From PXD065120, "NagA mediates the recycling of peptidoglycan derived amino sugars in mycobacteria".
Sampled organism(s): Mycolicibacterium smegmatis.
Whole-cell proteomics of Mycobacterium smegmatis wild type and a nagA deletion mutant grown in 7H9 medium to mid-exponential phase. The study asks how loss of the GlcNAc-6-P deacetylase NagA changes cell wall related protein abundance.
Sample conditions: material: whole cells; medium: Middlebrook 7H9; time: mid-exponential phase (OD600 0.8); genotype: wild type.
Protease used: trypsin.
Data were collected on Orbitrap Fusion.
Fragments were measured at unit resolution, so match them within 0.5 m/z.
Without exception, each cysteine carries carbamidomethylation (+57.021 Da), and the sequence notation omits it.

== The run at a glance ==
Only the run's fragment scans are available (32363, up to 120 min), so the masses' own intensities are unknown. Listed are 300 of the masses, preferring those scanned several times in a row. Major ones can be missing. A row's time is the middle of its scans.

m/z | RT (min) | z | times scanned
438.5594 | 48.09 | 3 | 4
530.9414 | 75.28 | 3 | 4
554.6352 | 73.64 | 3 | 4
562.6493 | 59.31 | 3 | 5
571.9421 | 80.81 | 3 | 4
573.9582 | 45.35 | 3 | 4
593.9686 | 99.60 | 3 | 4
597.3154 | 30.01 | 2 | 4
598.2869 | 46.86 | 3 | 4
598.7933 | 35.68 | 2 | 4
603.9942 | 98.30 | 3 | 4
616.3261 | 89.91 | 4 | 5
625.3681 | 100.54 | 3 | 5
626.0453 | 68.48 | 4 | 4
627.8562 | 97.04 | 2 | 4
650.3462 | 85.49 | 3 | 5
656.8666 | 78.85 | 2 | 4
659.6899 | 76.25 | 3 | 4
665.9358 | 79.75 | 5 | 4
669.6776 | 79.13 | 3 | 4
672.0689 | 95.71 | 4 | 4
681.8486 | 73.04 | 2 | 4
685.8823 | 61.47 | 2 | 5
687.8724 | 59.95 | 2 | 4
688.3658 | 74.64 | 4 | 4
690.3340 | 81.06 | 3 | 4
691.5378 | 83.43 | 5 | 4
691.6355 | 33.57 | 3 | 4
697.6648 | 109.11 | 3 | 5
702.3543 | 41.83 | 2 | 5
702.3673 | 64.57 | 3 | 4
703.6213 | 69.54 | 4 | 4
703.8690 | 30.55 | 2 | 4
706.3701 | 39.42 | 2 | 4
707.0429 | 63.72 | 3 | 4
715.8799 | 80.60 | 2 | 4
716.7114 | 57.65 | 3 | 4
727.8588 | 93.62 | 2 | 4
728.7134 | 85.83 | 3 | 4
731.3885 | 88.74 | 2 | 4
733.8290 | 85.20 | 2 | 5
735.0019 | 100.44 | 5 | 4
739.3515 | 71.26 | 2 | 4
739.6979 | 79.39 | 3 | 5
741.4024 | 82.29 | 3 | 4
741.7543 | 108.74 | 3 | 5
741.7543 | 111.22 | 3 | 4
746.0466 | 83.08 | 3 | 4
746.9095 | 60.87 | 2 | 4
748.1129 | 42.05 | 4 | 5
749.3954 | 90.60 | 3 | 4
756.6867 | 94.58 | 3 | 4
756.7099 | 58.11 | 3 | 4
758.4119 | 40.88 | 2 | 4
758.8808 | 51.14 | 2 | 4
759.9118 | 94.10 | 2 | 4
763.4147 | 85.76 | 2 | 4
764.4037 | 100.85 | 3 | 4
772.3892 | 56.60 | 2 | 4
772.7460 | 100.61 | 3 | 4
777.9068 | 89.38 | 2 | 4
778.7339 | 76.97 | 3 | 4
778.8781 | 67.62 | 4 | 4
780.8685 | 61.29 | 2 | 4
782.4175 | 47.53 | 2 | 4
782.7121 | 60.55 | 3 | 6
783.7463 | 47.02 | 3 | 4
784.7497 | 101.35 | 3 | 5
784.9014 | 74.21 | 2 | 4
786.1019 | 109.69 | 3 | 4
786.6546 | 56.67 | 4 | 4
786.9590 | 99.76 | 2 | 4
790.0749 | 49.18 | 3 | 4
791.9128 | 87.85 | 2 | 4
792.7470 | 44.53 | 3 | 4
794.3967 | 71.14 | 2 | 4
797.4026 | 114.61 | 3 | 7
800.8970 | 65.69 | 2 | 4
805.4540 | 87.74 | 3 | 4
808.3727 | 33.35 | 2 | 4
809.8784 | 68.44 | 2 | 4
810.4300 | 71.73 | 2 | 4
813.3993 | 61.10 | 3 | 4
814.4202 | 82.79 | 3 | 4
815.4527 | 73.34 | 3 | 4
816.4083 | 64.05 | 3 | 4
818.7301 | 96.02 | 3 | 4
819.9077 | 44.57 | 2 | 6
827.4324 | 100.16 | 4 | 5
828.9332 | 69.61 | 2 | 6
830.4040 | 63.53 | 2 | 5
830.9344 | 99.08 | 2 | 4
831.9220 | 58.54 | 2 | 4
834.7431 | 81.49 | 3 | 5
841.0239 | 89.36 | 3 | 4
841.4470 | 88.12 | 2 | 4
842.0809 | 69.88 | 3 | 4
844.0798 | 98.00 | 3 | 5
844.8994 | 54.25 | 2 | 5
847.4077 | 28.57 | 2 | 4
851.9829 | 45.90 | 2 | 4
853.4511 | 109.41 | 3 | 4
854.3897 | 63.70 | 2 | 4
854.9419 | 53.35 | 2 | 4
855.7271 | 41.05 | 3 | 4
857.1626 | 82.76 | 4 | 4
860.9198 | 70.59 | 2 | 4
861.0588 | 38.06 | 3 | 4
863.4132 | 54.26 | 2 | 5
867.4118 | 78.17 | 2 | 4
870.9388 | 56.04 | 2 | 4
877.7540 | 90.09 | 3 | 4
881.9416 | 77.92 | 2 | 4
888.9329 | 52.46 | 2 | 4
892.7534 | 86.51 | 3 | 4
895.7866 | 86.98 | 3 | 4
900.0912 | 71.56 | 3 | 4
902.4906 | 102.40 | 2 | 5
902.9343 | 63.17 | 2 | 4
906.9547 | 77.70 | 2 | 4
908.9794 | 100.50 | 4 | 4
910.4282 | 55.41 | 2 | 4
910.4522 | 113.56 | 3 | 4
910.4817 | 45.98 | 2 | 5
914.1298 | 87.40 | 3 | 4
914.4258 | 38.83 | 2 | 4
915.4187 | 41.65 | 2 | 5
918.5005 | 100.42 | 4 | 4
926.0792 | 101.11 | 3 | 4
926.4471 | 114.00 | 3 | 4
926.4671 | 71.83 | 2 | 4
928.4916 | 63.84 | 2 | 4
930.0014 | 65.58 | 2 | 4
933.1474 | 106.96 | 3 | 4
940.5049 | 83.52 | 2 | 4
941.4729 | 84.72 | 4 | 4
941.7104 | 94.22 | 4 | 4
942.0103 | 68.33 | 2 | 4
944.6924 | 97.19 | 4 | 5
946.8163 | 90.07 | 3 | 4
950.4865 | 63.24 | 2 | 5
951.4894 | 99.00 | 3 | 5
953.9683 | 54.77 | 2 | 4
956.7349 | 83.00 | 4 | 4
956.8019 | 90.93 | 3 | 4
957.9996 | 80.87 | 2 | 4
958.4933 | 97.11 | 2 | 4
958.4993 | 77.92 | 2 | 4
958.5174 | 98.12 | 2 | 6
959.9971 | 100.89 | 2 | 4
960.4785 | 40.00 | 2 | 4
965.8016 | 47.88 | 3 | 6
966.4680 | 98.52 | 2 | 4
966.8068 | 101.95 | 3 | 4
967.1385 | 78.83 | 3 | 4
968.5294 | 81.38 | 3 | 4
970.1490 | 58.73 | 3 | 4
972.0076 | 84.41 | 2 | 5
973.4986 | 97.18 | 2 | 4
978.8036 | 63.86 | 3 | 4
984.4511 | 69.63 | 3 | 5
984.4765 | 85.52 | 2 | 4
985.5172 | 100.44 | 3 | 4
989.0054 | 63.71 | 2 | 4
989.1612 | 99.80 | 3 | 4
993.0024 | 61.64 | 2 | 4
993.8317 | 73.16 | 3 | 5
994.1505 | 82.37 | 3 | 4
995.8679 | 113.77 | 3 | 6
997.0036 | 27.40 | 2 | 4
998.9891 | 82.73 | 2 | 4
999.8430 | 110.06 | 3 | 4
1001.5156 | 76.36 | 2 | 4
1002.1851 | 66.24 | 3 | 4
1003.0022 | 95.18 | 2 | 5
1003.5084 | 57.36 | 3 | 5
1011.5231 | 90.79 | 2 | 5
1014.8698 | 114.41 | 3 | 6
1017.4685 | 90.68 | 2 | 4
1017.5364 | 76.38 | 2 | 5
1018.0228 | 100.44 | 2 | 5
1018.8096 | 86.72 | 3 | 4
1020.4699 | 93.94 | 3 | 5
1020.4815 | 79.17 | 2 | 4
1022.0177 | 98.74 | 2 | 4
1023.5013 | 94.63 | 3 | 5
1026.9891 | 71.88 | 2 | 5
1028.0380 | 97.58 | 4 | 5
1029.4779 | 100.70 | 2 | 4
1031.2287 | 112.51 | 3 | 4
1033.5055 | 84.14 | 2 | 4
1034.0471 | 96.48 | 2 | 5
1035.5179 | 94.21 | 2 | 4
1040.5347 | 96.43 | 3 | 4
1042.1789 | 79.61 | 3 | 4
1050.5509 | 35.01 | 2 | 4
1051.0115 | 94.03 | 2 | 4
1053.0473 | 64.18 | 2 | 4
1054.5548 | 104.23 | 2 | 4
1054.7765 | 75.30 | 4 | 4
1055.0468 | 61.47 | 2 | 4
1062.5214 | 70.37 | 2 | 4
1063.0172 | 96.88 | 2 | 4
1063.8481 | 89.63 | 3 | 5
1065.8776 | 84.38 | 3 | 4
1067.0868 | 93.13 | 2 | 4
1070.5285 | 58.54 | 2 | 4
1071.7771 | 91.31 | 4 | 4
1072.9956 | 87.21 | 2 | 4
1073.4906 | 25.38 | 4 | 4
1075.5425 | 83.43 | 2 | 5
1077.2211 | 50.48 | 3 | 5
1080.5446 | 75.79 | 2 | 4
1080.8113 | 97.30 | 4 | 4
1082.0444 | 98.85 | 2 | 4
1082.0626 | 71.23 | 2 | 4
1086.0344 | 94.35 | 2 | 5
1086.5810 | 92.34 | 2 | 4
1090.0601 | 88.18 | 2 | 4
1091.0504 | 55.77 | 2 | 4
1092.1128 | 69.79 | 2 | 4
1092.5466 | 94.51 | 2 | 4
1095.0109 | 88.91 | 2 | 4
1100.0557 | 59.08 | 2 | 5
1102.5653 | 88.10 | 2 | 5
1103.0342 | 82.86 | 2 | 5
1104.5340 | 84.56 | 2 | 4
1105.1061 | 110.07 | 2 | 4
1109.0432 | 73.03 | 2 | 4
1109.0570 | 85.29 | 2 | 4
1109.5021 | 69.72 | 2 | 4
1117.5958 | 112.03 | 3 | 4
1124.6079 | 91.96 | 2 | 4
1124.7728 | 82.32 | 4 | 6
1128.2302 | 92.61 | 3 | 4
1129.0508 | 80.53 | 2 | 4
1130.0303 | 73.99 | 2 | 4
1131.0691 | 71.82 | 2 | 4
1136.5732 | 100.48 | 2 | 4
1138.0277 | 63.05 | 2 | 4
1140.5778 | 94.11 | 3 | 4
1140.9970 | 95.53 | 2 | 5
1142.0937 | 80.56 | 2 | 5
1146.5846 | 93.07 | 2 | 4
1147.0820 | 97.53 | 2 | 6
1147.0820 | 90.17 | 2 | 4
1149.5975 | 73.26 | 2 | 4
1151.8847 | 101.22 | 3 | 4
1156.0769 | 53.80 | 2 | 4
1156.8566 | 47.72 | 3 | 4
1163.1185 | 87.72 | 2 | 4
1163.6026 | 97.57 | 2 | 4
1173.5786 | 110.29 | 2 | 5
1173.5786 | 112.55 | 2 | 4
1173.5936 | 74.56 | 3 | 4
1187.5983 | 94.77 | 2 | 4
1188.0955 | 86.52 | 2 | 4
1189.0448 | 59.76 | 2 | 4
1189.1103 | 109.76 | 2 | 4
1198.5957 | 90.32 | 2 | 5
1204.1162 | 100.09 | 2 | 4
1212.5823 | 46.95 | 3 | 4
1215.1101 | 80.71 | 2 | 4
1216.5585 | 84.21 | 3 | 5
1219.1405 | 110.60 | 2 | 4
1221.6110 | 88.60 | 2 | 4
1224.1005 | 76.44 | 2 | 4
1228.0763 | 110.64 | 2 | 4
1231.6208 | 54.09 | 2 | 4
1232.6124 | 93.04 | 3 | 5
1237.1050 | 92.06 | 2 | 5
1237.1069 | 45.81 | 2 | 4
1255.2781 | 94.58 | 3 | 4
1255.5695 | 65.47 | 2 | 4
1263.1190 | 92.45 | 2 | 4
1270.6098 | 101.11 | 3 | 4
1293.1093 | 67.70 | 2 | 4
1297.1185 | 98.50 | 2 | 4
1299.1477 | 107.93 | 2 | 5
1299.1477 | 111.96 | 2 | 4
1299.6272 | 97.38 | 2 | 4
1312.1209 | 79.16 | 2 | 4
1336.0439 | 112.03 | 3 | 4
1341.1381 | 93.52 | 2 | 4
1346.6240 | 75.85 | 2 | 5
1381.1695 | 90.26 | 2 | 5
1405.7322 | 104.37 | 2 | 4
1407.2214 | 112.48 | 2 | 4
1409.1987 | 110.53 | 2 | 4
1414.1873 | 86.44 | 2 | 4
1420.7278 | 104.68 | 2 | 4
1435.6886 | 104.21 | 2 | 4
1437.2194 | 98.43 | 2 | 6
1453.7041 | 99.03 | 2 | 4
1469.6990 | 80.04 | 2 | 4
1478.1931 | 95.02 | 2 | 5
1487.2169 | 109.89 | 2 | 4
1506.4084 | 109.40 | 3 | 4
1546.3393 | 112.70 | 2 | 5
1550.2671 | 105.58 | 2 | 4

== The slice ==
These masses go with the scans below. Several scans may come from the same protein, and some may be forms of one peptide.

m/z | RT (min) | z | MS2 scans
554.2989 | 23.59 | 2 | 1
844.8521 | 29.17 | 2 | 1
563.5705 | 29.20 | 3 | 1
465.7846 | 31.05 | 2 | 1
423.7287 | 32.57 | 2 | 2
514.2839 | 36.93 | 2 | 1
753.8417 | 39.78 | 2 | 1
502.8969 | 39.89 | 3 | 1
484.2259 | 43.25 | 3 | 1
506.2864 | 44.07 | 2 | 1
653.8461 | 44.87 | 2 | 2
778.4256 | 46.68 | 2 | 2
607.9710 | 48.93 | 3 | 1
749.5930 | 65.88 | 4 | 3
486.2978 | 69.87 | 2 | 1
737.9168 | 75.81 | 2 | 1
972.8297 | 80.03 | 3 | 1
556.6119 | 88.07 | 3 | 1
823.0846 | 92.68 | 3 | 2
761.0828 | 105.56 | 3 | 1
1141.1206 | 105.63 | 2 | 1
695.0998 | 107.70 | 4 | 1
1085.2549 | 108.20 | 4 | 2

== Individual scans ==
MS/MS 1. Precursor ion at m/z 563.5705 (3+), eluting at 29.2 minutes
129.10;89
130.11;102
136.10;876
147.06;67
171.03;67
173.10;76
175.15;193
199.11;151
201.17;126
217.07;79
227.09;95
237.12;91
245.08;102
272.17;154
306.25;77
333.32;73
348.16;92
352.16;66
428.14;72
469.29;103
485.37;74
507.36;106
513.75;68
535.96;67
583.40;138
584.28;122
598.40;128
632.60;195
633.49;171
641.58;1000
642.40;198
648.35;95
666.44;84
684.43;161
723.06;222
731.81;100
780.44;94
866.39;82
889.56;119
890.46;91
Peaks accounted for: 175.15 (y(1) +R) | 306.25 (y(2) +M) | 469.29 (y(3) +Y) | 583.40 (y(4) +N) | 684.43 (y(5) +T) | 535.96 (y(8)^2 +RDD) | 641.58 (y(10)^2 +PN) | 428.14 (y(10)^3) | 723.06 (y(11)^2 +Y) | 780.44 (y(12)^2 +D) | 245.08 (b(2) +ED) | 666.44 (y(5)-H2O) | 227.09 (b(2)-H2O) | 217.07 (a(2)) | 136.10 (imm(Y))
Plausible peptides:
- EDYPNRDDTNYMR 0.99
Protein: Succinate dehydrogenase flavoprotein subunit (sdhA, I7FYK4)

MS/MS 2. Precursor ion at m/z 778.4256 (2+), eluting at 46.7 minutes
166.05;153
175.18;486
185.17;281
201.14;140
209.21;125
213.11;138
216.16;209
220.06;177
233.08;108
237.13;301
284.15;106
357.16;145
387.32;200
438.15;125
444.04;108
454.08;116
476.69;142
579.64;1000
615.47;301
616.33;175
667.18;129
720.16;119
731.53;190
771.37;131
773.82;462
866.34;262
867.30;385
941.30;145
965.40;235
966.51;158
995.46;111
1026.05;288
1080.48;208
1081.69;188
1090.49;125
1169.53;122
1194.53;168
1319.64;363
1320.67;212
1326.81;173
Peaks accounted for: 175.18 (y(1) +R) | 387.32 (y(3) +LV) | 615.47 (y(5) +VE) | 444.04 (y(7)^2 +RD) | 579.64 (y(10)^2 +AAE) | 213.11 (b(2) +VI) | 284.15 (b(3) +A) | 941.30 (b(9)) | 1169.53 (b(11) +VE) | 720.16 (y(13)-H2O^2) | 185.17 (a(2))
Plausible peptides:
- VIADAAERDVELVR 0.99
Protein: Zinc-binding alcohol dehydrogenase (MSMEG_4064, A0QZL1)

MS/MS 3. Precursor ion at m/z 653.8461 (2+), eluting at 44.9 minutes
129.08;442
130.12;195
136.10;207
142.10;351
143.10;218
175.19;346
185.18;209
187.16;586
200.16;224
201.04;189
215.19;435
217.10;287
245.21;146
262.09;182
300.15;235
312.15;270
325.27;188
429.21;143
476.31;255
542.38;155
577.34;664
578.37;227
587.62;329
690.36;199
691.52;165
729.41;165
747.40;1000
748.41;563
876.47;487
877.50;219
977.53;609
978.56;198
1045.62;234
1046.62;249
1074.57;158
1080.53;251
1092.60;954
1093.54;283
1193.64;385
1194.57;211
Peaks accounted for: 175.19 (y(1) +R) | 262.09 (y(2) +S) | 476.31 (y(4) +TL) | 577.34 (y(5) +T) | 690.36 (y(6) +L) | 747.40 (y(7) +G) | 876.47 (y(8) +E) | 977.53 (y(9) +T) | 1092.60 (y(10) +D) | 1193.64 (y(11) +T) | 215.19 (b(2) +IT) | 1045.62 (b(10)) | 245.21 (y(2)-NH3) | 729.41 (y(7)-H2O) | 1074.57 (y(10)-H2O) | 312.15 (b(3)-H2O) | 542.38 (b(5)-H2O) | 187.16 (a(2)) | 578.37 (y(5)+i) | 748.41 (y(7)+i) | 877.50 (y(8)+i) | 978.56 (y(9)+i) | 1093.54 (y(10)+i) | 1194.57 (y(11)+i)
Plausible peptides:
- ITDTEGLTTLSR 0.99
Protein: Zinc-binding alcohol dehydrogenase (MSMEG_4064, A0QZL1)

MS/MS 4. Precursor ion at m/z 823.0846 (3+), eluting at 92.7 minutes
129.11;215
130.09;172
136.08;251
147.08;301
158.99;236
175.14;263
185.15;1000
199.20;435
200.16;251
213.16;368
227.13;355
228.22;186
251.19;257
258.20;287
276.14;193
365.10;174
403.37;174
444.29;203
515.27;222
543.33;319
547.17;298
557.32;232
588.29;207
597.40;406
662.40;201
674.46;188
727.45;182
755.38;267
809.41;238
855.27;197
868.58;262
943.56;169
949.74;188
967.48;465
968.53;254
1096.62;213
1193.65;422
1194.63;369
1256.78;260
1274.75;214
Peaks accounted for: 147.08 (y(1) +K) | 276.14 (y(2) +E) | 547.17 (y(5) +SAI) | 662.40 (y(6) +D) | 809.41 (y(7) +F) | 967.48 (y(9) +GT) | 1193.65 (y(11) +PE) | 597.40 (y(11)^2) | 213.16 (b(2) +VI) | 755.38 (b(6)) | 868.58 (b(7) +I) | 1274.75 (b(11)) | 129.11 (y(1)-H2O) | 258.20 (y(2)-H2O) | 588.29 (y(11)-H2O^2) | 185.15 (a(2)) | 727.45 (a(6)) | 1096.62 (b(20)^2 or y(10)) | 136.08 (imm(Y)) | 968.53 (y(9)+i) | 1194.63 (y(11)+i)
Plausible peptides:
- VIYELHIGTFTPEGTFDSAIEK 0.99
Protein: Malto-oligosyltrehalose trehalohydrolase (treZ, I7G8P5)

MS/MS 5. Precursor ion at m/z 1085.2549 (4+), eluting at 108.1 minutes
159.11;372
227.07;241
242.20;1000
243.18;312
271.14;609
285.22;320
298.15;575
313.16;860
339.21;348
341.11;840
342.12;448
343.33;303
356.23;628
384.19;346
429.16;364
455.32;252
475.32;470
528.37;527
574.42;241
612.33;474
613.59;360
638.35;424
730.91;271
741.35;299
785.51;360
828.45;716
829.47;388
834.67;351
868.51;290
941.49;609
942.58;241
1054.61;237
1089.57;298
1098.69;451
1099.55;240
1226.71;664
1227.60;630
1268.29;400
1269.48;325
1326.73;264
Peaks accounted for: 475.32 (y(4)) | 612.33 (y(5) +H) | 741.35 (y(6) +E) | 828.45 (y(7) +S) | 941.49 (y(8) +L) | 1054.61 (y(9) +I) | 1226.71 (y(11) +GD) | 834.67 (y(15)^2) | 1268.29 (y(23)^2) | 242.20 (b(3) +AGI) | 313.16 (b(4) +A) | 384.19 (b(5) +A) | 455.32 (b(6) +A) | 159.11 (imm(W)) | 829.47 (y(7)+i) | 942.58 (y(8)+i) | 1227.60 (y(11)+i)
Plausible peptides:
- AGIAAAEYAQNHNFVDMPENPAEMVVGWVGDILSEHGNER 0.90
Protein: Succinate dehydrogenase flavoprotein subunit (sdhA, I7FYK4)

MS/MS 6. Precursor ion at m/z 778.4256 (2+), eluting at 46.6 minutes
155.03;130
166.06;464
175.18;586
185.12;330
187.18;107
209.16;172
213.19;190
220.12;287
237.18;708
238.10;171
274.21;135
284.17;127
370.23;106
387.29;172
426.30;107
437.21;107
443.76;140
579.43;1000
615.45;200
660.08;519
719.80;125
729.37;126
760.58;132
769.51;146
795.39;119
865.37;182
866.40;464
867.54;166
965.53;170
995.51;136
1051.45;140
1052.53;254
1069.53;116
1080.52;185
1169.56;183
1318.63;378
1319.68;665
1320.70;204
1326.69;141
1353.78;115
Same precursor as scan 2 and at about the same time. Shared peaks include scan 2's b(2), b(3), b(11), y(1), y(3), y(5), y(7)^2 and y(10)^2.
Peaks accounted for: 175.18 (y(1) +R) | 274.21 (y(2) +V) | 387.29 (y(3) +L) | 615.45 (y(5) +VE) | 443.76 (y(7)^2 +RD) | 579.43 (y(10)^2 +AAE) | 729.37 (y(13)^2 +IAD) | 213.19 (b(2) +VI) | 284.17 (b(3) +A) | 1169.56 (b(11)) | 370.23 (y(3)-NH3) | 1069.53 (y(9)-NH3) | 1326.69 (y(12)-NH3) | 185.12 (a(2)) | 1353.78 (a(13)) | 769.51 (precursor-H2O^2)
Plausible peptides:
- VIADAAERDVELVR 0.99
Protein: Zinc-binding alcohol dehydrogenase (MSMEG_4064, A0QZL1)

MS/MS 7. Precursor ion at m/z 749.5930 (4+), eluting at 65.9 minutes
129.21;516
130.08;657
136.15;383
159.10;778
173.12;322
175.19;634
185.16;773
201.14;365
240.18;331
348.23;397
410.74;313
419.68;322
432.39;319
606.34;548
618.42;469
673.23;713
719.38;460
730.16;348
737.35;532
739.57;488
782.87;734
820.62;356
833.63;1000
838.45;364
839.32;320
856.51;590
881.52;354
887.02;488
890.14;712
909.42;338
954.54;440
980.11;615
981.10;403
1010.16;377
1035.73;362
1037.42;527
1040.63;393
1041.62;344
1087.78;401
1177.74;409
Peaks accounted for: 175.19 (y(1) +R) | 618.42 (y(6)) | 719.38 (y(7) +T) | 856.51 (y(8) +H) | 1040.63 (y(10) +AI) | 1177.74 (y(11) +H) | 887.02 (y(16)^2) | 980.11 (y(17)^2 +W) | 890.14 (y(24)^3) | 606.34 (b(6)) | 737.35 (b(7) +M) | 838.45 (b(8) +T) | 909.42 (b(9) +A) | 1037.42 (b(10) +Q) | 136.15 (imm(Y)) | 159.10 (imm(W))
Plausible peptides:
- DRGGYGMTAQWDDDIHHAIHTAVSGER 0.99
Protein: Malto-oligosyltrehalose trehalohydrolase (treZ, I7G8P5)

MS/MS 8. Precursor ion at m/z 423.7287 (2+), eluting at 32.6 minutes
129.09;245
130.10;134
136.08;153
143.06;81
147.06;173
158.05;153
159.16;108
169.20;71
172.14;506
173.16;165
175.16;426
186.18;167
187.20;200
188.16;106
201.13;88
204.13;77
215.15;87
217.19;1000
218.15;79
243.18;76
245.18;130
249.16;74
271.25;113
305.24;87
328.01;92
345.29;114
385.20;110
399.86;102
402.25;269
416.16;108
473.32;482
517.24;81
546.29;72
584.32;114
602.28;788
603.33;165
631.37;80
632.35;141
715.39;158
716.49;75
Peaks accounted for: 175.16 (y(1) +R) | 345.29 (y(3) +GL) | 402.25 (y(4) +G) | 473.32 (y(5) +A) | 602.28 (y(6) +E) | 715.39 (y(7) +L) | 245.18 (b(2) +ML) | 271.25 (y(2)-NH3) | 584.32 (y(6)-H2O) | 217.19 (a(2)) | 603.33 (y(6)+i) | 716.49 (y(7)+i)
Plausible peptides:
- MLEAGGLR 0.99
Protein: Zinc-binding alcohol dehydrogenase (MSMEG_4064, A0QZL1)

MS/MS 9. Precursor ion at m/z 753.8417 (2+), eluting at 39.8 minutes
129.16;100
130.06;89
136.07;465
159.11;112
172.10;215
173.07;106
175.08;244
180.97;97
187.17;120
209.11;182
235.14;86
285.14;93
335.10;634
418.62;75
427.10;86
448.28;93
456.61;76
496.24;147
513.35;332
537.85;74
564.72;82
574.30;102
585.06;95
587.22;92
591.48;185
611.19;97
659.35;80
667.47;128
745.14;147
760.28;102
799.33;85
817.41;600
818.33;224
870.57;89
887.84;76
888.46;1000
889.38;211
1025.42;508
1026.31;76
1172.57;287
Peaks accounted for: 175.08 (y(1) +R) | 496.24 (y(4) +SSF) | 659.35 (y(5) +Y) | 760.28 (y(6) +T) | 817.41 (y(7) +G) | 888.46 (y(8) +A) | 1025.42 (y(9) +H) | 513.35 (y(9)^2) | 1172.57 (y(10) +F) | 587.22 (y(10)^2) | 172.10 (b(2) +NG) | 335.10 (b(3) +Y) | 799.33 (y(7)-H2O) | 745.14 (precursor-H2O^2) | 136.07 (imm(Y)) | 818.33 (y(7)+i) | 889.38 (y(8)+i) | 1026.31 (y(9)+i)
Plausible peptides:
- NGYFHAGTYSSFR 0.99
Protein: Malto-oligosyltrehalose trehalohydrolase (treZ, I7G8P5)

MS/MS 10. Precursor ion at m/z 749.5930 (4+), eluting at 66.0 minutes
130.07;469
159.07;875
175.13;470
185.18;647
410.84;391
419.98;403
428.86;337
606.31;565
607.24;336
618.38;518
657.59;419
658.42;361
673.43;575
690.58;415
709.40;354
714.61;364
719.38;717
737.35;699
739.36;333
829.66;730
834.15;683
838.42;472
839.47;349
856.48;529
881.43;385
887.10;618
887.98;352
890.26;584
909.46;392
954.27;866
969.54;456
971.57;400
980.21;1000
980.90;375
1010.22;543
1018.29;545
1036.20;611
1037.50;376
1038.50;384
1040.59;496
Same precursor as scan 7 and at about the same time. Recurring here: that scan's b(10), y(1), y(6), y(7), y(8), y(10), y(16)^2 and y(17)^2.
Peaks accounted for: 175.13 (y(1) +R) | 618.38 (y(6)) | 719.38 (y(7) +T) | 856.48 (y(8) +H) | 969.54 (y(9) +I) | 1040.59 (y(10) +A) | 714.61 (y(13)^2 +IHH) | 829.66 (y(15)^2 +DD) | 887.10 (y(16)^2 +D) | 980.21 (y(17)^2 +W) | 606.31 (b(6)) | 737.35 (b(7) +M) | 838.42 (b(8) +T) | 909.46 (b(9) +A) | 1037.50 (b(10) +Q) | 159.07 (imm(W))
Plausible peptides:
- DRGGYGMTAQWDDDIHHAIHTAVSGER 0.99
Protein: Malto-oligosyltrehalose trehalohydrolase (treZ, I7G8P5)

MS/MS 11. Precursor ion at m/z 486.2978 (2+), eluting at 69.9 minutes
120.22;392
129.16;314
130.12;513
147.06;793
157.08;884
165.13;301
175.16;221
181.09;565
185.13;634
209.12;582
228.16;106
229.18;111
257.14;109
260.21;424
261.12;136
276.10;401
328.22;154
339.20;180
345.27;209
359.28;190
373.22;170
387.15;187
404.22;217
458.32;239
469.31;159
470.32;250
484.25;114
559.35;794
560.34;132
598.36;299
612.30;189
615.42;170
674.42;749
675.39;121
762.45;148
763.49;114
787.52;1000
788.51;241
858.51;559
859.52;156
Peaks accounted for: 175.16 (y(1) +R) | 345.27 (y(3) +GL) | 458.32 (y(4) +L) | 559.35 (y(5) +T) | 674.42 (y(6) +D) | 787.52 (y(7) +L) | 858.51 (y(8) +A) | 185.13 (b(2) +LA) | 328.22 (y(3)-NH3) | 157.08 (a(2) or y(1)-H2O) | 560.34 (y(5)+i) | 675.39 (y(6)+i) | 788.51 (y(7)+i) | 859.52 (y(8)+i)
Plausible peptides:
- LALDTLGLR 0.99
Protein: Zinc-binding alcohol dehydrogenase (MSMEG_4064, A0QZL1)

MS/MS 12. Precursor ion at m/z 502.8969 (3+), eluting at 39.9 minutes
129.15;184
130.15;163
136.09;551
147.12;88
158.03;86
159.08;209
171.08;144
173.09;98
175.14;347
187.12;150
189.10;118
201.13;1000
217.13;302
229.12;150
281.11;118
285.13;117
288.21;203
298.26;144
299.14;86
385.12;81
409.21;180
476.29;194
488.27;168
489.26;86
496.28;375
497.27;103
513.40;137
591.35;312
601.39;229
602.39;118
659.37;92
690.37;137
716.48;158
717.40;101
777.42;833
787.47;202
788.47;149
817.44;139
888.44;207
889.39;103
Same neutral mass as scan 9, at another charge and at about the same time. Shared peaks include scan 9's y(1), y(4), y(5), y(7), y(8) and y(9)^2.
Peaks accounted for: 175.14 (y(1) +R) | 409.21 (y(3) +SF) | 496.28 (y(4) +S) | 659.37 (y(5) +Y) | 817.44 (y(7) +GT) | 888.44 (y(8) +A) | 513.40 (y(9)^2 +H) | 690.37 (b(6)) | 136.09 (imm(Y)) | 497.27 (y(4)+i) | 889.39 (y(8)+i)
Plausible peptides:
- NGYFHAGTYSSFR 0.99
Protein: Malto-oligosyltrehalose trehalohydrolase (treZ, I7G8P5)

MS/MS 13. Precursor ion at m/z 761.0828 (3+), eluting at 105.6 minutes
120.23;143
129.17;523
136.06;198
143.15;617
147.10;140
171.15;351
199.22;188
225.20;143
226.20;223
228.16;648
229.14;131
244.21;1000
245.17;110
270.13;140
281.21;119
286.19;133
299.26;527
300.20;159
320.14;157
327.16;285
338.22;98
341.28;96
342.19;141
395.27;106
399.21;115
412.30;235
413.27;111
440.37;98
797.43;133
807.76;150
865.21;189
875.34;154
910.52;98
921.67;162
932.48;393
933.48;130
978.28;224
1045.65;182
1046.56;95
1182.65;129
Peaks accounted for: 147.10 (y(1) +K) | 244.21 (y(2) +P) | 875.34 (y(8)) | 932.48 (y(9) +G) | 1045.65 (y(10) +L) | 1182.65 (y(11) +H) | 395.27 (y(11)^3) | 807.76 (y(15)^2) | 865.21 (y(16)^2 +D) | 921.67 (y(17)^2 +I) | 978.28 (y(18)^2 +L) | 171.15 (b(2) +GL) | 228.16 (b(3) +G) | 327.16 (b(4) +V) | 440.37 (b(5) +L) | 129.17 (y(1)-H2O) | 226.20 (y(2)-H2O) | 143.15 (a(2)) | 299.26 (a(4)) | 412.30 (a(5)) | 120.23 (imm(F)) | 136.06 (imm(Y)) | 933.48 (y(9)+i) | 1046.56 (y(10)+i)
Plausible peptides:
- GLGVLIDAVFNHLGPSGNYLPK 0.99
Protein: Malto-oligosyltrehalose trehalohydrolase (treZ, I7G8P5)

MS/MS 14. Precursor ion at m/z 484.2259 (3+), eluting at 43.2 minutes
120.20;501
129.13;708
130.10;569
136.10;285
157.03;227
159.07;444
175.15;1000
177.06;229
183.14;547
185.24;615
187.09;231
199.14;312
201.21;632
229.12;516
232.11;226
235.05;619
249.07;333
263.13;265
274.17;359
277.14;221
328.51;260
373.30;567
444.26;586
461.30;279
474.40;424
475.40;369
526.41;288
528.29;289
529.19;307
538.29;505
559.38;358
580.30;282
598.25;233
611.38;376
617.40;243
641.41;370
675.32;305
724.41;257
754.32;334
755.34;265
Peaks accounted for: 175.15 (y(1) +R) | 538.29 (y(4) +DM[+15.9949]T) | 675.32 (y(5) +H) | 229.12 (b(2) +LD) | 157.03 (y(1)-H2O) | 201.21 (a(2)) | 120.20 (imm(F))
Plausible peptides:
- LDFEGTLHDM[+15.9949]TR 0.90
Protein: Malto-oligosyltrehalose trehalohydrolase (treZ, I7G8P5)

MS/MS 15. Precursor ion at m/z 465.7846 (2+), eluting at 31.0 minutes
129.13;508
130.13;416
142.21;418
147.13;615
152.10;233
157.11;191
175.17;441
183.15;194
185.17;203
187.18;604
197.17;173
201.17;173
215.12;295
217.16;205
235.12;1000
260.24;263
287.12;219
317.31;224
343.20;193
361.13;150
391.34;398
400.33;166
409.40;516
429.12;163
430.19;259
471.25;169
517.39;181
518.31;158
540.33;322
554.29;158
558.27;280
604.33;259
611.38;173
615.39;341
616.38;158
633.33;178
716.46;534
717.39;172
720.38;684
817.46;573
Peaks accounted for: 147.13 (y(1) +K) | 317.31 (y(3) +AV) | 430.19 (y(4) +L) | 558.27 (y(5) +Q) | 615.39 (y(6) +G) | 716.46 (y(7) +T) | 817.46 (y(8) +T) | 409.40 (y(8)^2) | 215.12 (b(2) +LT) | 129.13 (y(1)-H2O) | 197.17 (b(2)-H2O) | 187.18 (a(2)) | 616.38 (y(6)+i) | 717.39 (y(7)+i)
Plausible peptides:
- LTTGQLAVK 0.99
Protein: Malto-oligosyltrehalose trehalohydrolase (treZ, I7G8P5)

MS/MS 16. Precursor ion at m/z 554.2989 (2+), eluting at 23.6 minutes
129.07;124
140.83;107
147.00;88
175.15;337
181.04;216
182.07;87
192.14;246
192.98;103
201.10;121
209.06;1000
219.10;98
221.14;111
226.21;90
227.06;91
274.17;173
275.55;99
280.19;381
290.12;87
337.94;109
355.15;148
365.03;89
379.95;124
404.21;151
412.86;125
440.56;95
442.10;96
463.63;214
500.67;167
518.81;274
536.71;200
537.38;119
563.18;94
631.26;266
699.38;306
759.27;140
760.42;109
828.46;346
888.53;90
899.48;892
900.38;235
Peaks accounted for: 175.15 (y(1) +R) | 699.38 (y(7)) | 828.46 (y(8) +E) | 899.48 (y(9) +A) | 518.81 (y(10)^2 +H) | 209.06 (b(2) +AH) | 280.19 (b(3) +A) | 537.38 (y(5)-H2O) | 181.04 (a(2)) | 900.38 (y(9)+i)
Plausible peptides:
- AHAESGLPVAR 0.99
Protein: 2,5-dioxovalerate dehydrogenase (MSMEG_6134, A0R5B7)

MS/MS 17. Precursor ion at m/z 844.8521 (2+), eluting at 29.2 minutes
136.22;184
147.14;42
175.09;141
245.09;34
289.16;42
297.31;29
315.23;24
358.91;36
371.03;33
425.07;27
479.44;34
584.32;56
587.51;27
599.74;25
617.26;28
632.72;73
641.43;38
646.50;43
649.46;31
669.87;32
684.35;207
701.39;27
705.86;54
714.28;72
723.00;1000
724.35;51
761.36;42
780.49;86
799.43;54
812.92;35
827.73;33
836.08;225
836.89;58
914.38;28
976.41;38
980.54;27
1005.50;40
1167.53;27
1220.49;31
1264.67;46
Same neutral mass as scan 1, at another charge and at about the same time. The peaks in common include that scan's b(2), y(1), y(5), y(10)^2, y(11)^2 and y(12)^2.
Peaks accounted for: 175.09 (y(1) +R) | 684.35 (y(5)) | 799.43 (y(6) +D) | 914.38 (y(7) +D) | 641.43 (y(10)^2 +PNR) | 723.00 (y(11)^2 +Y) | 780.49 (y(12)^2 +D) | 245.09 (b(2) +ED) | 1005.50 (b(8)) | 1220.49 (b(10) +TN) | 289.16 (y(2)-NH3) | 1167.53 (y(9)-NH3) | 1264.67 (y(10)-NH3) | 836.08 (precursor-H2O^2) | 136.22 (imm(Y))
Plausible peptides:
- EDYPNRDDTNYMR 0.99
Protein: Succinate dehydrogenase flavoprotein subunit (sdhA, I7FYK4)

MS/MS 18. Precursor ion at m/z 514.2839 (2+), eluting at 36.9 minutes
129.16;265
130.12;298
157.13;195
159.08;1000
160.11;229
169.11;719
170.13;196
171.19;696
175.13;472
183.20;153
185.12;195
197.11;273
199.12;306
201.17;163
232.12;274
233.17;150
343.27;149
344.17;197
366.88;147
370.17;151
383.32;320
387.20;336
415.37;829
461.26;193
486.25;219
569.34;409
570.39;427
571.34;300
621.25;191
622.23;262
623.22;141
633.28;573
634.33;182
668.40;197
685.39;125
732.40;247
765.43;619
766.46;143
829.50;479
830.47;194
Peaks accounted for: 175.13 (y(1) +R) | 387.20 (y(3) +PD) | 486.25 (y(4) +V) | 633.28 (y(5) +M[+15.9949]) | 732.40 (y(6) +V) | 366.88 (y(6)^2) | 829.50 (y(7) +P) | 415.37 (y(7)^2) | 199.12 (b(2) +VV) | 157.13 (y(1)-H2O) | 370.17 (y(3)-NH3) | 171.19 (a(2)) | 634.33 (y(5)+i) | 830.47 (y(7)+i)
Plausible peptides:
- VVPVM[+15.9949]VPDR 0.99
Protein: Zinc-binding alcohol dehydrogenase (MSMEG_4064, A0QZL1)

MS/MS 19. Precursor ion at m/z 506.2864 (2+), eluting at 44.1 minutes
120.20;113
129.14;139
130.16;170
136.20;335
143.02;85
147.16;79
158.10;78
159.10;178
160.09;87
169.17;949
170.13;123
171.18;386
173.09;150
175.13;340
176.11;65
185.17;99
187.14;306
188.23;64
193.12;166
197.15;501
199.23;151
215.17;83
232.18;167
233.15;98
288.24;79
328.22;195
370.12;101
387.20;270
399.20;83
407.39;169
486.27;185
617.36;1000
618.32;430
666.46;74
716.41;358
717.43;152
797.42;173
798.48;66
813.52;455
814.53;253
Against scan 18, the neutral mass is about 16.00 Da lighter. Recurring here: that scan's b(2), y(1), y(3) and y(4). Shifted by that mass, divided by the ion's charge: scan 18's y(5) to 617.36, y(6) to 716.41, y(7) to 813.52, y(7)^2 to 407.39.
Peaks accounted for: 175.13 (y(1) +R) | 387.20 (y(3) +PD) | 486.27 (y(4) +V) | 617.36 (y(5) +M) | 716.41 (y(6) +V) | 813.52 (y(7) +P) | 407.39 (y(7)^2) | 199.23 (b(2) +VV) | 158.10 (y(1)-NH3) | 370.12 (y(3)-NH3) | 171.18 (a(2)) | 618.32 (y(5)+i) | 717.43 (y(6)+i) | 814.53 (y(7)+i)
Plausible peptides:
- VVPVMVPDR 0.99
Protein: Zinc-binding alcohol dehydrogenase (MSMEG_4064, A0QZL1)

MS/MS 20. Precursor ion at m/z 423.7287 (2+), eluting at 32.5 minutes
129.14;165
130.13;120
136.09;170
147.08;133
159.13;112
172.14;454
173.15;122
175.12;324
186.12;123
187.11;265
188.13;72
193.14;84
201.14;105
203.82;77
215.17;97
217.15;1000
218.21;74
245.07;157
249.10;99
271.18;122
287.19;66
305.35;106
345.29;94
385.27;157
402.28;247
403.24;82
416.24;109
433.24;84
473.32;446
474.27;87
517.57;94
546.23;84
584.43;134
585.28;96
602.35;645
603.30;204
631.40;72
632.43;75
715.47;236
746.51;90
The same precursor as scan 8 and at about the same time. Recurring here: that scan's b(2), y(1), y(3), y(4), y(5), y(6) and y(7).
Peaks accounted for: 175.12 (y(1) +R) | 345.29 (y(3) +GL) | 402.28 (y(4) +G) | 473.32 (y(5) +A) | 602.35 (y(6) +E) | 715.47 (y(7) +L) | 245.07 (b(2) +ML) | 271.18 (y(2)-NH3) | 385.27 (y(4)-NH3) | 217.15 (a(2)) | 403.24 (y(4)+i) | 474.27 (y(5)+i) | 603.30 (y(6)+i)
Plausible peptides:
- MLEAGGLR 0.99
Protein: Zinc-binding alcohol dehydrogenase (MSMEG_4064, A0QZL1)

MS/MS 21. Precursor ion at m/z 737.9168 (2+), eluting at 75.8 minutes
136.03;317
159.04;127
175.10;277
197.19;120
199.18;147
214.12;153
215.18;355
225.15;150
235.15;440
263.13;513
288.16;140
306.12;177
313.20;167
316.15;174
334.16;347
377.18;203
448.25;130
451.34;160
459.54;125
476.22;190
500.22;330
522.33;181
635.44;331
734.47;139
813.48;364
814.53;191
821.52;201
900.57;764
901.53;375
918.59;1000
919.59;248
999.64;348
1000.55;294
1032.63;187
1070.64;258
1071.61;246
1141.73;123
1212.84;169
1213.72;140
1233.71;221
Peaks accounted for: 175.10 (y(1) +R) | 288.16 (y(2) +L) | 813.48 (y(7)) | 900.57 (y(8) +S) | 999.64 (y(9) +V) | 1070.64 (y(10) +A) | 1141.73 (y(11) +A) | 1212.84 (y(12) +A) | 263.13 (b(2) +VY) | 334.16 (b(3) +A) | 476.22 (b(5) +AA) | 316.15 (b(3)-H2O) | 235.15 (a(2)) | 306.12 (a(3)) | 377.18 (a(4)) | 448.25 (a(5)) | 500.22 (y(4) or y(9)^2) | 136.03 (imm(Y)) | 814.53 (y(7)+i) | 901.53 (y(8)+i) | 1213.72 (y(12)+i)
Plausible peptides:
- VYAAAVSPTDVLLR 0.99
Protein: Zinc-binding alcohol dehydrogenase (MSMEG_4064, A0QZL1)

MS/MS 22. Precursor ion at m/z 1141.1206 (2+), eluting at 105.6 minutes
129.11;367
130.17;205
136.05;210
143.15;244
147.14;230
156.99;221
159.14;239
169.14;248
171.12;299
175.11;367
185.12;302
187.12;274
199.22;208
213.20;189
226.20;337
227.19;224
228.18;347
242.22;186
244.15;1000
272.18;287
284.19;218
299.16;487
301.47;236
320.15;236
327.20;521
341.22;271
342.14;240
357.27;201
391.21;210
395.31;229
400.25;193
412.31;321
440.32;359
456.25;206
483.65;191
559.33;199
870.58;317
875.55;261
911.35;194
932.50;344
The same neutral mass as scan 13, at another charge and at about the same time. Shared peaks include that scan's b(2), b(3), b(4), b(5), y(1), y(2), y(8) and y(9).
Peaks accounted for: 147.14 (y(1) +K) | 244.15 (y(2) +P) | 357.27 (y(3) +L) | 875.55 (y(8)) | 932.50 (y(9) +G) | 171.12 (b(2) +GL) | 228.18 (b(3) +G) | 327.20 (b(4) +V) | 440.32 (b(5) +L) | 129.11 (y(1)-H2O) | 226.20 (y(2)-H2O) | 143.15 (a(2)) | 412.31 (a(5)) | 136.05 (imm(Y))
Plausible peptides:
- GLGVLIDAVFNHLGPSGNYLPK 0.90
Protein: Malto-oligosyltrehalose trehalohydrolase (treZ, I7G8P5)

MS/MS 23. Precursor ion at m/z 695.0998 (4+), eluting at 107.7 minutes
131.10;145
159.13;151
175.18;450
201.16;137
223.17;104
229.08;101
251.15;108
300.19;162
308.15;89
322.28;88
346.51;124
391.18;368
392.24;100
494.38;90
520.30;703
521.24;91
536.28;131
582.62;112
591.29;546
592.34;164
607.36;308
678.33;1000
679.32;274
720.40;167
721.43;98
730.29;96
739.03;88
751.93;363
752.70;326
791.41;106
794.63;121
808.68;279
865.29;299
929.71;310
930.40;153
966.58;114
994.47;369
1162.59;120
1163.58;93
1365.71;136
Peaks accounted for: 175.18 (y(1) +R) | 391.18 (y(3) +TD) | 520.30 (y(4) +E) | 591.29 (y(5) +A) | 678.33 (y(6) +S) | 791.41 (y(7) +L) | 1162.59 (y(10) +LEE) | 229.08 (b(2) +LD) | 300.19 (b(3) +A) | 536.28 (b(5) +VH) | 607.36 (b(6) +A) | 720.40 (b(7) +L) | 966.58 (b(9) +MD) | 1365.71 (b(13)) | 751.93 (b(14)^2 +H) | 808.68 (b(15)^2 +I) | 865.29 (b(16)^2 +L) | 929.71 (b(17)^2 +E) | 994.47 (b(18)^2 +E) | 201.16 (a(2)) | 392.24 (y(3)+i) | 521.24 (y(4)+i) | 592.34 (y(5)+i) | 679.32 (y(6)+i) | 721.43 (b(7)+i)
Plausible peptides:
- LDAVHALMDNTAIHILEELSAETDR 0.99
Protein: Malto-oligosyltrehalose trehalohydrolase (treZ, I7G8P5)

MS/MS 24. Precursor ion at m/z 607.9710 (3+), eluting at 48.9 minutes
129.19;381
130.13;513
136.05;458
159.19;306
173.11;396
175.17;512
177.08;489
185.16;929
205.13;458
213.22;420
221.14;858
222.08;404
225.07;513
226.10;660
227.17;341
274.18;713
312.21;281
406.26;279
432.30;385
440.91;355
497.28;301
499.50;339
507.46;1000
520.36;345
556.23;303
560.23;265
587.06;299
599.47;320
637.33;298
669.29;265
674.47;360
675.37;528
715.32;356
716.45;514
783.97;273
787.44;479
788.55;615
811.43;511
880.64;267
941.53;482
Peaks accounted for: 406.26 (y(3) +CVK) | 520.36 (y(4) +N) | 811.43 (y(6) +YQ) | 159.19 (b(2) +TG) | 556.23 (b(5) +HM[+15.9949]I) | 669.29 (b(6) +L) | 129.19 (y(1)-H2O) | 136.05 (imm(Y))
Plausible peptides:
- TGHM[+15.9949]ILQTLYQNCVK 0.99
Protein: Succinate dehydrogenase flavoprotein subunit (sdhA, I7FYK4)

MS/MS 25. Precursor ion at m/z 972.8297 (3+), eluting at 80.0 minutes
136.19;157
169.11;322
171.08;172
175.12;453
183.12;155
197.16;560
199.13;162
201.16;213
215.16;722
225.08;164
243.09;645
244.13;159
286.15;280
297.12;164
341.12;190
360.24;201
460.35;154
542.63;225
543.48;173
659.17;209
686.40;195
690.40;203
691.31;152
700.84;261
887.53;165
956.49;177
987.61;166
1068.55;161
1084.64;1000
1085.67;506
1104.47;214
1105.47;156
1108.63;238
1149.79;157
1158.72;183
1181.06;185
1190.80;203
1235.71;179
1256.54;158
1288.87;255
Peaks accounted for: 175.12 (y(1) +R) | 686.40 (y(6)) | 987.61 (y(9) +TTV) | 1084.64 (y(10) +P) | 1108.63 (y(20)^2) | 243.09 (b(2) +EL) | 1181.06 (y(21)-H2O^2) | 225.08 (b(2)-H2O) | 956.49 (b(17)-H2O^2) | 1256.54 (b(23)-H2O^2) | 215.16 (a(2)) | 136.19 (imm(Y)) | 1085.67 (y(10)+i)
Plausible peptides:
- ELVPVYPTCHYVM[+15.9949]GGIPTTVNGQVLR 0.60
- other 0.40
Protein: Succinate dehydrogenase flavoprotein subunit (sdhA, I7FYK4), if the peptide is right

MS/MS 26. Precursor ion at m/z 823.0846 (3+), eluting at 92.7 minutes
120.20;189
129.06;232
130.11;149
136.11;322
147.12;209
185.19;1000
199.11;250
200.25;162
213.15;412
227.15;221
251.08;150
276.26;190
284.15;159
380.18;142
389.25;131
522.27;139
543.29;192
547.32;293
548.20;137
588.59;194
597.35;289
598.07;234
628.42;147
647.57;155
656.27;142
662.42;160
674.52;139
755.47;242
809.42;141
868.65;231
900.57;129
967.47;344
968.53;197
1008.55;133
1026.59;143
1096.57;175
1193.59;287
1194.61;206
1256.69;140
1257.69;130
The same precursor as scan 4 and at about the same time. The peaks in common include scan 4's y(1), y(2), y(5), y(6), y(7), y(9), y(11) and y(11)^2.
Peaks accounted for: 147.12 (y(1) +K) | 276.26 (y(2) +E) | 389.25 (y(3) +I) | 547.32 (y(5) +SA) | 662.42 (y(6) +D) | 809.42 (y(7) +F) | 967.47 (y(9) +GT) | 1096.57 (y(10) +E) | 1193.59 (y(11) +P) | 597.35 (y(11)^2) | 213.15 (b(2) +VI) | 755.47 (b(6)) | 868.65 (b(7) +I) | 1026.59 (b(9) +GT) | 129.06 (y(1)-H2O) | 1008.55 (b(9)-H2O) | 1256.69 (b(11)-H2O) | 185.19 (a(2)) | 120.20 (imm(F)) | 136.11 (imm(Y)) | 548.20 (y(5)+i) | 968.53 (y(9)+i) | 1194.61 (y(11)+i) | 1257.69 (b(11)-H2O+i)
Plausible peptides:
- VIYELHIGTFTPEGTFDSAIEK 0.99
Protein: Malto-oligosyltrehalose trehalohydrolase (treZ, I7G8P5)

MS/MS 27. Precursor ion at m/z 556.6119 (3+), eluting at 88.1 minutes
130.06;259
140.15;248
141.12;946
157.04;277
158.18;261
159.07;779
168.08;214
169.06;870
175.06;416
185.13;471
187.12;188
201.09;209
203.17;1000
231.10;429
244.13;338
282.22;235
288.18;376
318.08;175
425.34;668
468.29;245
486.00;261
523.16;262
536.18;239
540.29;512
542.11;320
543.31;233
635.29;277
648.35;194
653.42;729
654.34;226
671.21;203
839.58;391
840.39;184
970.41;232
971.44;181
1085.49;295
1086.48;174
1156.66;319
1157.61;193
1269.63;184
Peaks accounted for: 175.06 (y(1) +R) | 288.18 (y(2) +L) | 425.34 (y(3) +H) | 540.29 (y(4) +D) | 653.42 (y(5) +L) | 839.58 (y(6) +W) | 970.41 (y(7) +M) | 486.00 (y(7)^2) | 1085.49 (y(8) +D) | 1156.66 (y(9) +A) | 1269.63 (y(10) +L) | 635.29 (y(10)^2) | 671.21 (y(11)^2 +A) | 231.10 (b(2) +TE) | 157.04 (y(1)-H2O) | 203.17 (a(2)) | 159.07 (imm(W)) | 654.34 (y(5)+i) | 840.39 (y(6)+i) | 971.44 (y(7)+i) | 1086.48 (y(8)+i) | 1157.61 (y(9)+i)
Plausible peptides:
- TEPALADMWLDHLR 0.99
Protein: Malto-oligosyltrehalose trehalohydrolase (treZ, I7G8P5)

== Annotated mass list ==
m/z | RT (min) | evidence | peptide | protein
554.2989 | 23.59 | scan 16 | AHAESGLPVAR | 2,5-dioxovalerate dehydrogenase (A0R5B7)
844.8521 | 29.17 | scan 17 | EDYPNRDDTNYMR | sdhA
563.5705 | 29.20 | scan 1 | EDYPNRDDTNYMR | sdhA
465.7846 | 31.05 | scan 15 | LTTGQLAVK | treZ
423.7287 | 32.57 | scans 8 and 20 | MLEAGGLR | Zinc-binding alcohol dehydrogenase (A0QZL1)
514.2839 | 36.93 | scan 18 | VVPVM[+15.9949]VPDR | Zinc-binding alcohol dehydrogenase (A0QZL1)
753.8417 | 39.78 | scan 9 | NGYFHAGTYSSFR | treZ
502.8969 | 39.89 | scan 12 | NGYFHAGTYSSFR | treZ
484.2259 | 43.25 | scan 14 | LDFEGTLHDM[+15.9949]TR | treZ
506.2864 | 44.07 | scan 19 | VVPVMVPDR | Zinc-binding alcohol dehydrogenase (A0QZL1)
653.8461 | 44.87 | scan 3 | ITDTEGLTTLSR | Zinc-binding alcohol dehydrogenase (A0QZL1)
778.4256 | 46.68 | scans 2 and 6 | VIADAAERDVELVR | Zinc-binding alcohol dehydrogenase (A0QZL1)
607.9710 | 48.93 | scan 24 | TGHM[+15.9949]ILQTLYQNCVK | sdhA
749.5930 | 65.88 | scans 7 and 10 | DRGGYGMTAQWDDDIHHAIHTAVSGER | treZ
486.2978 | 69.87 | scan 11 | LALDTLGLR | Zinc-binding alcohol dehydrogenase (A0QZL1)
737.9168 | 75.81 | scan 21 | VYAAAVSPTDVLLR | Zinc-binding alcohol dehydrogenase (A0QZL1)
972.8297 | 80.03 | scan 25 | ELVPVYPTCHYVM[+15.9949]GGIPTTVNGQVLR (uncertain) | sdhA, if the peptide is right
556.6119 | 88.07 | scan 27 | TEPALADMWLDHLR | treZ
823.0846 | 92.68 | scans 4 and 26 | VIYELHIGTFTPEGTFDSAIEK | treZ
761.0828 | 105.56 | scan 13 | GLGVLIDAVFNHLGPSGNYLPK | treZ
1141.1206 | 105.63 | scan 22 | GLGVLIDAVFNHLGPSGNYLPK | treZ
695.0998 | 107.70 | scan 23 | LDAVHALMDNTAIHILEELSAETDR | treZ
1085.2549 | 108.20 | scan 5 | AGIAAAEYAQNHNFVDMPENPAEMVVGWVGDILSEHGNER | sdhA

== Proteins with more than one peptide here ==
- Scans 1, 5, 17 and 24: 3 peptides of Succinate dehydrogenase flavoprotein subunit (sdhA, I7FYK4). These scans cover residues 139-153, 411-450 and 538-550 of its 584 residues. Scan 25 may belong here too.
- Scans 2, 3, 6, 8, 11, 18, 19, 20 and 21: 6 peptides of Zinc-binding alcohol dehydrogenase (MSMEG_4064, A0QZL1). These scans cover residues 53-66, 157-165, 194-207, 272-292 and 318-325 of its 333 residues.
- Scans 4, 7, 9, 10, 12, 13, 14, 15, 22, 23, 26 and 27: 8 peptides of Malto-oligosyltrehalose trehalohydrolase (treZ, I7G8P5). These scans cover residues 16-27, 96-117, 174-195, 243-267, 294-320, 339-351, 392-400 and 498-511 of its 583 residues.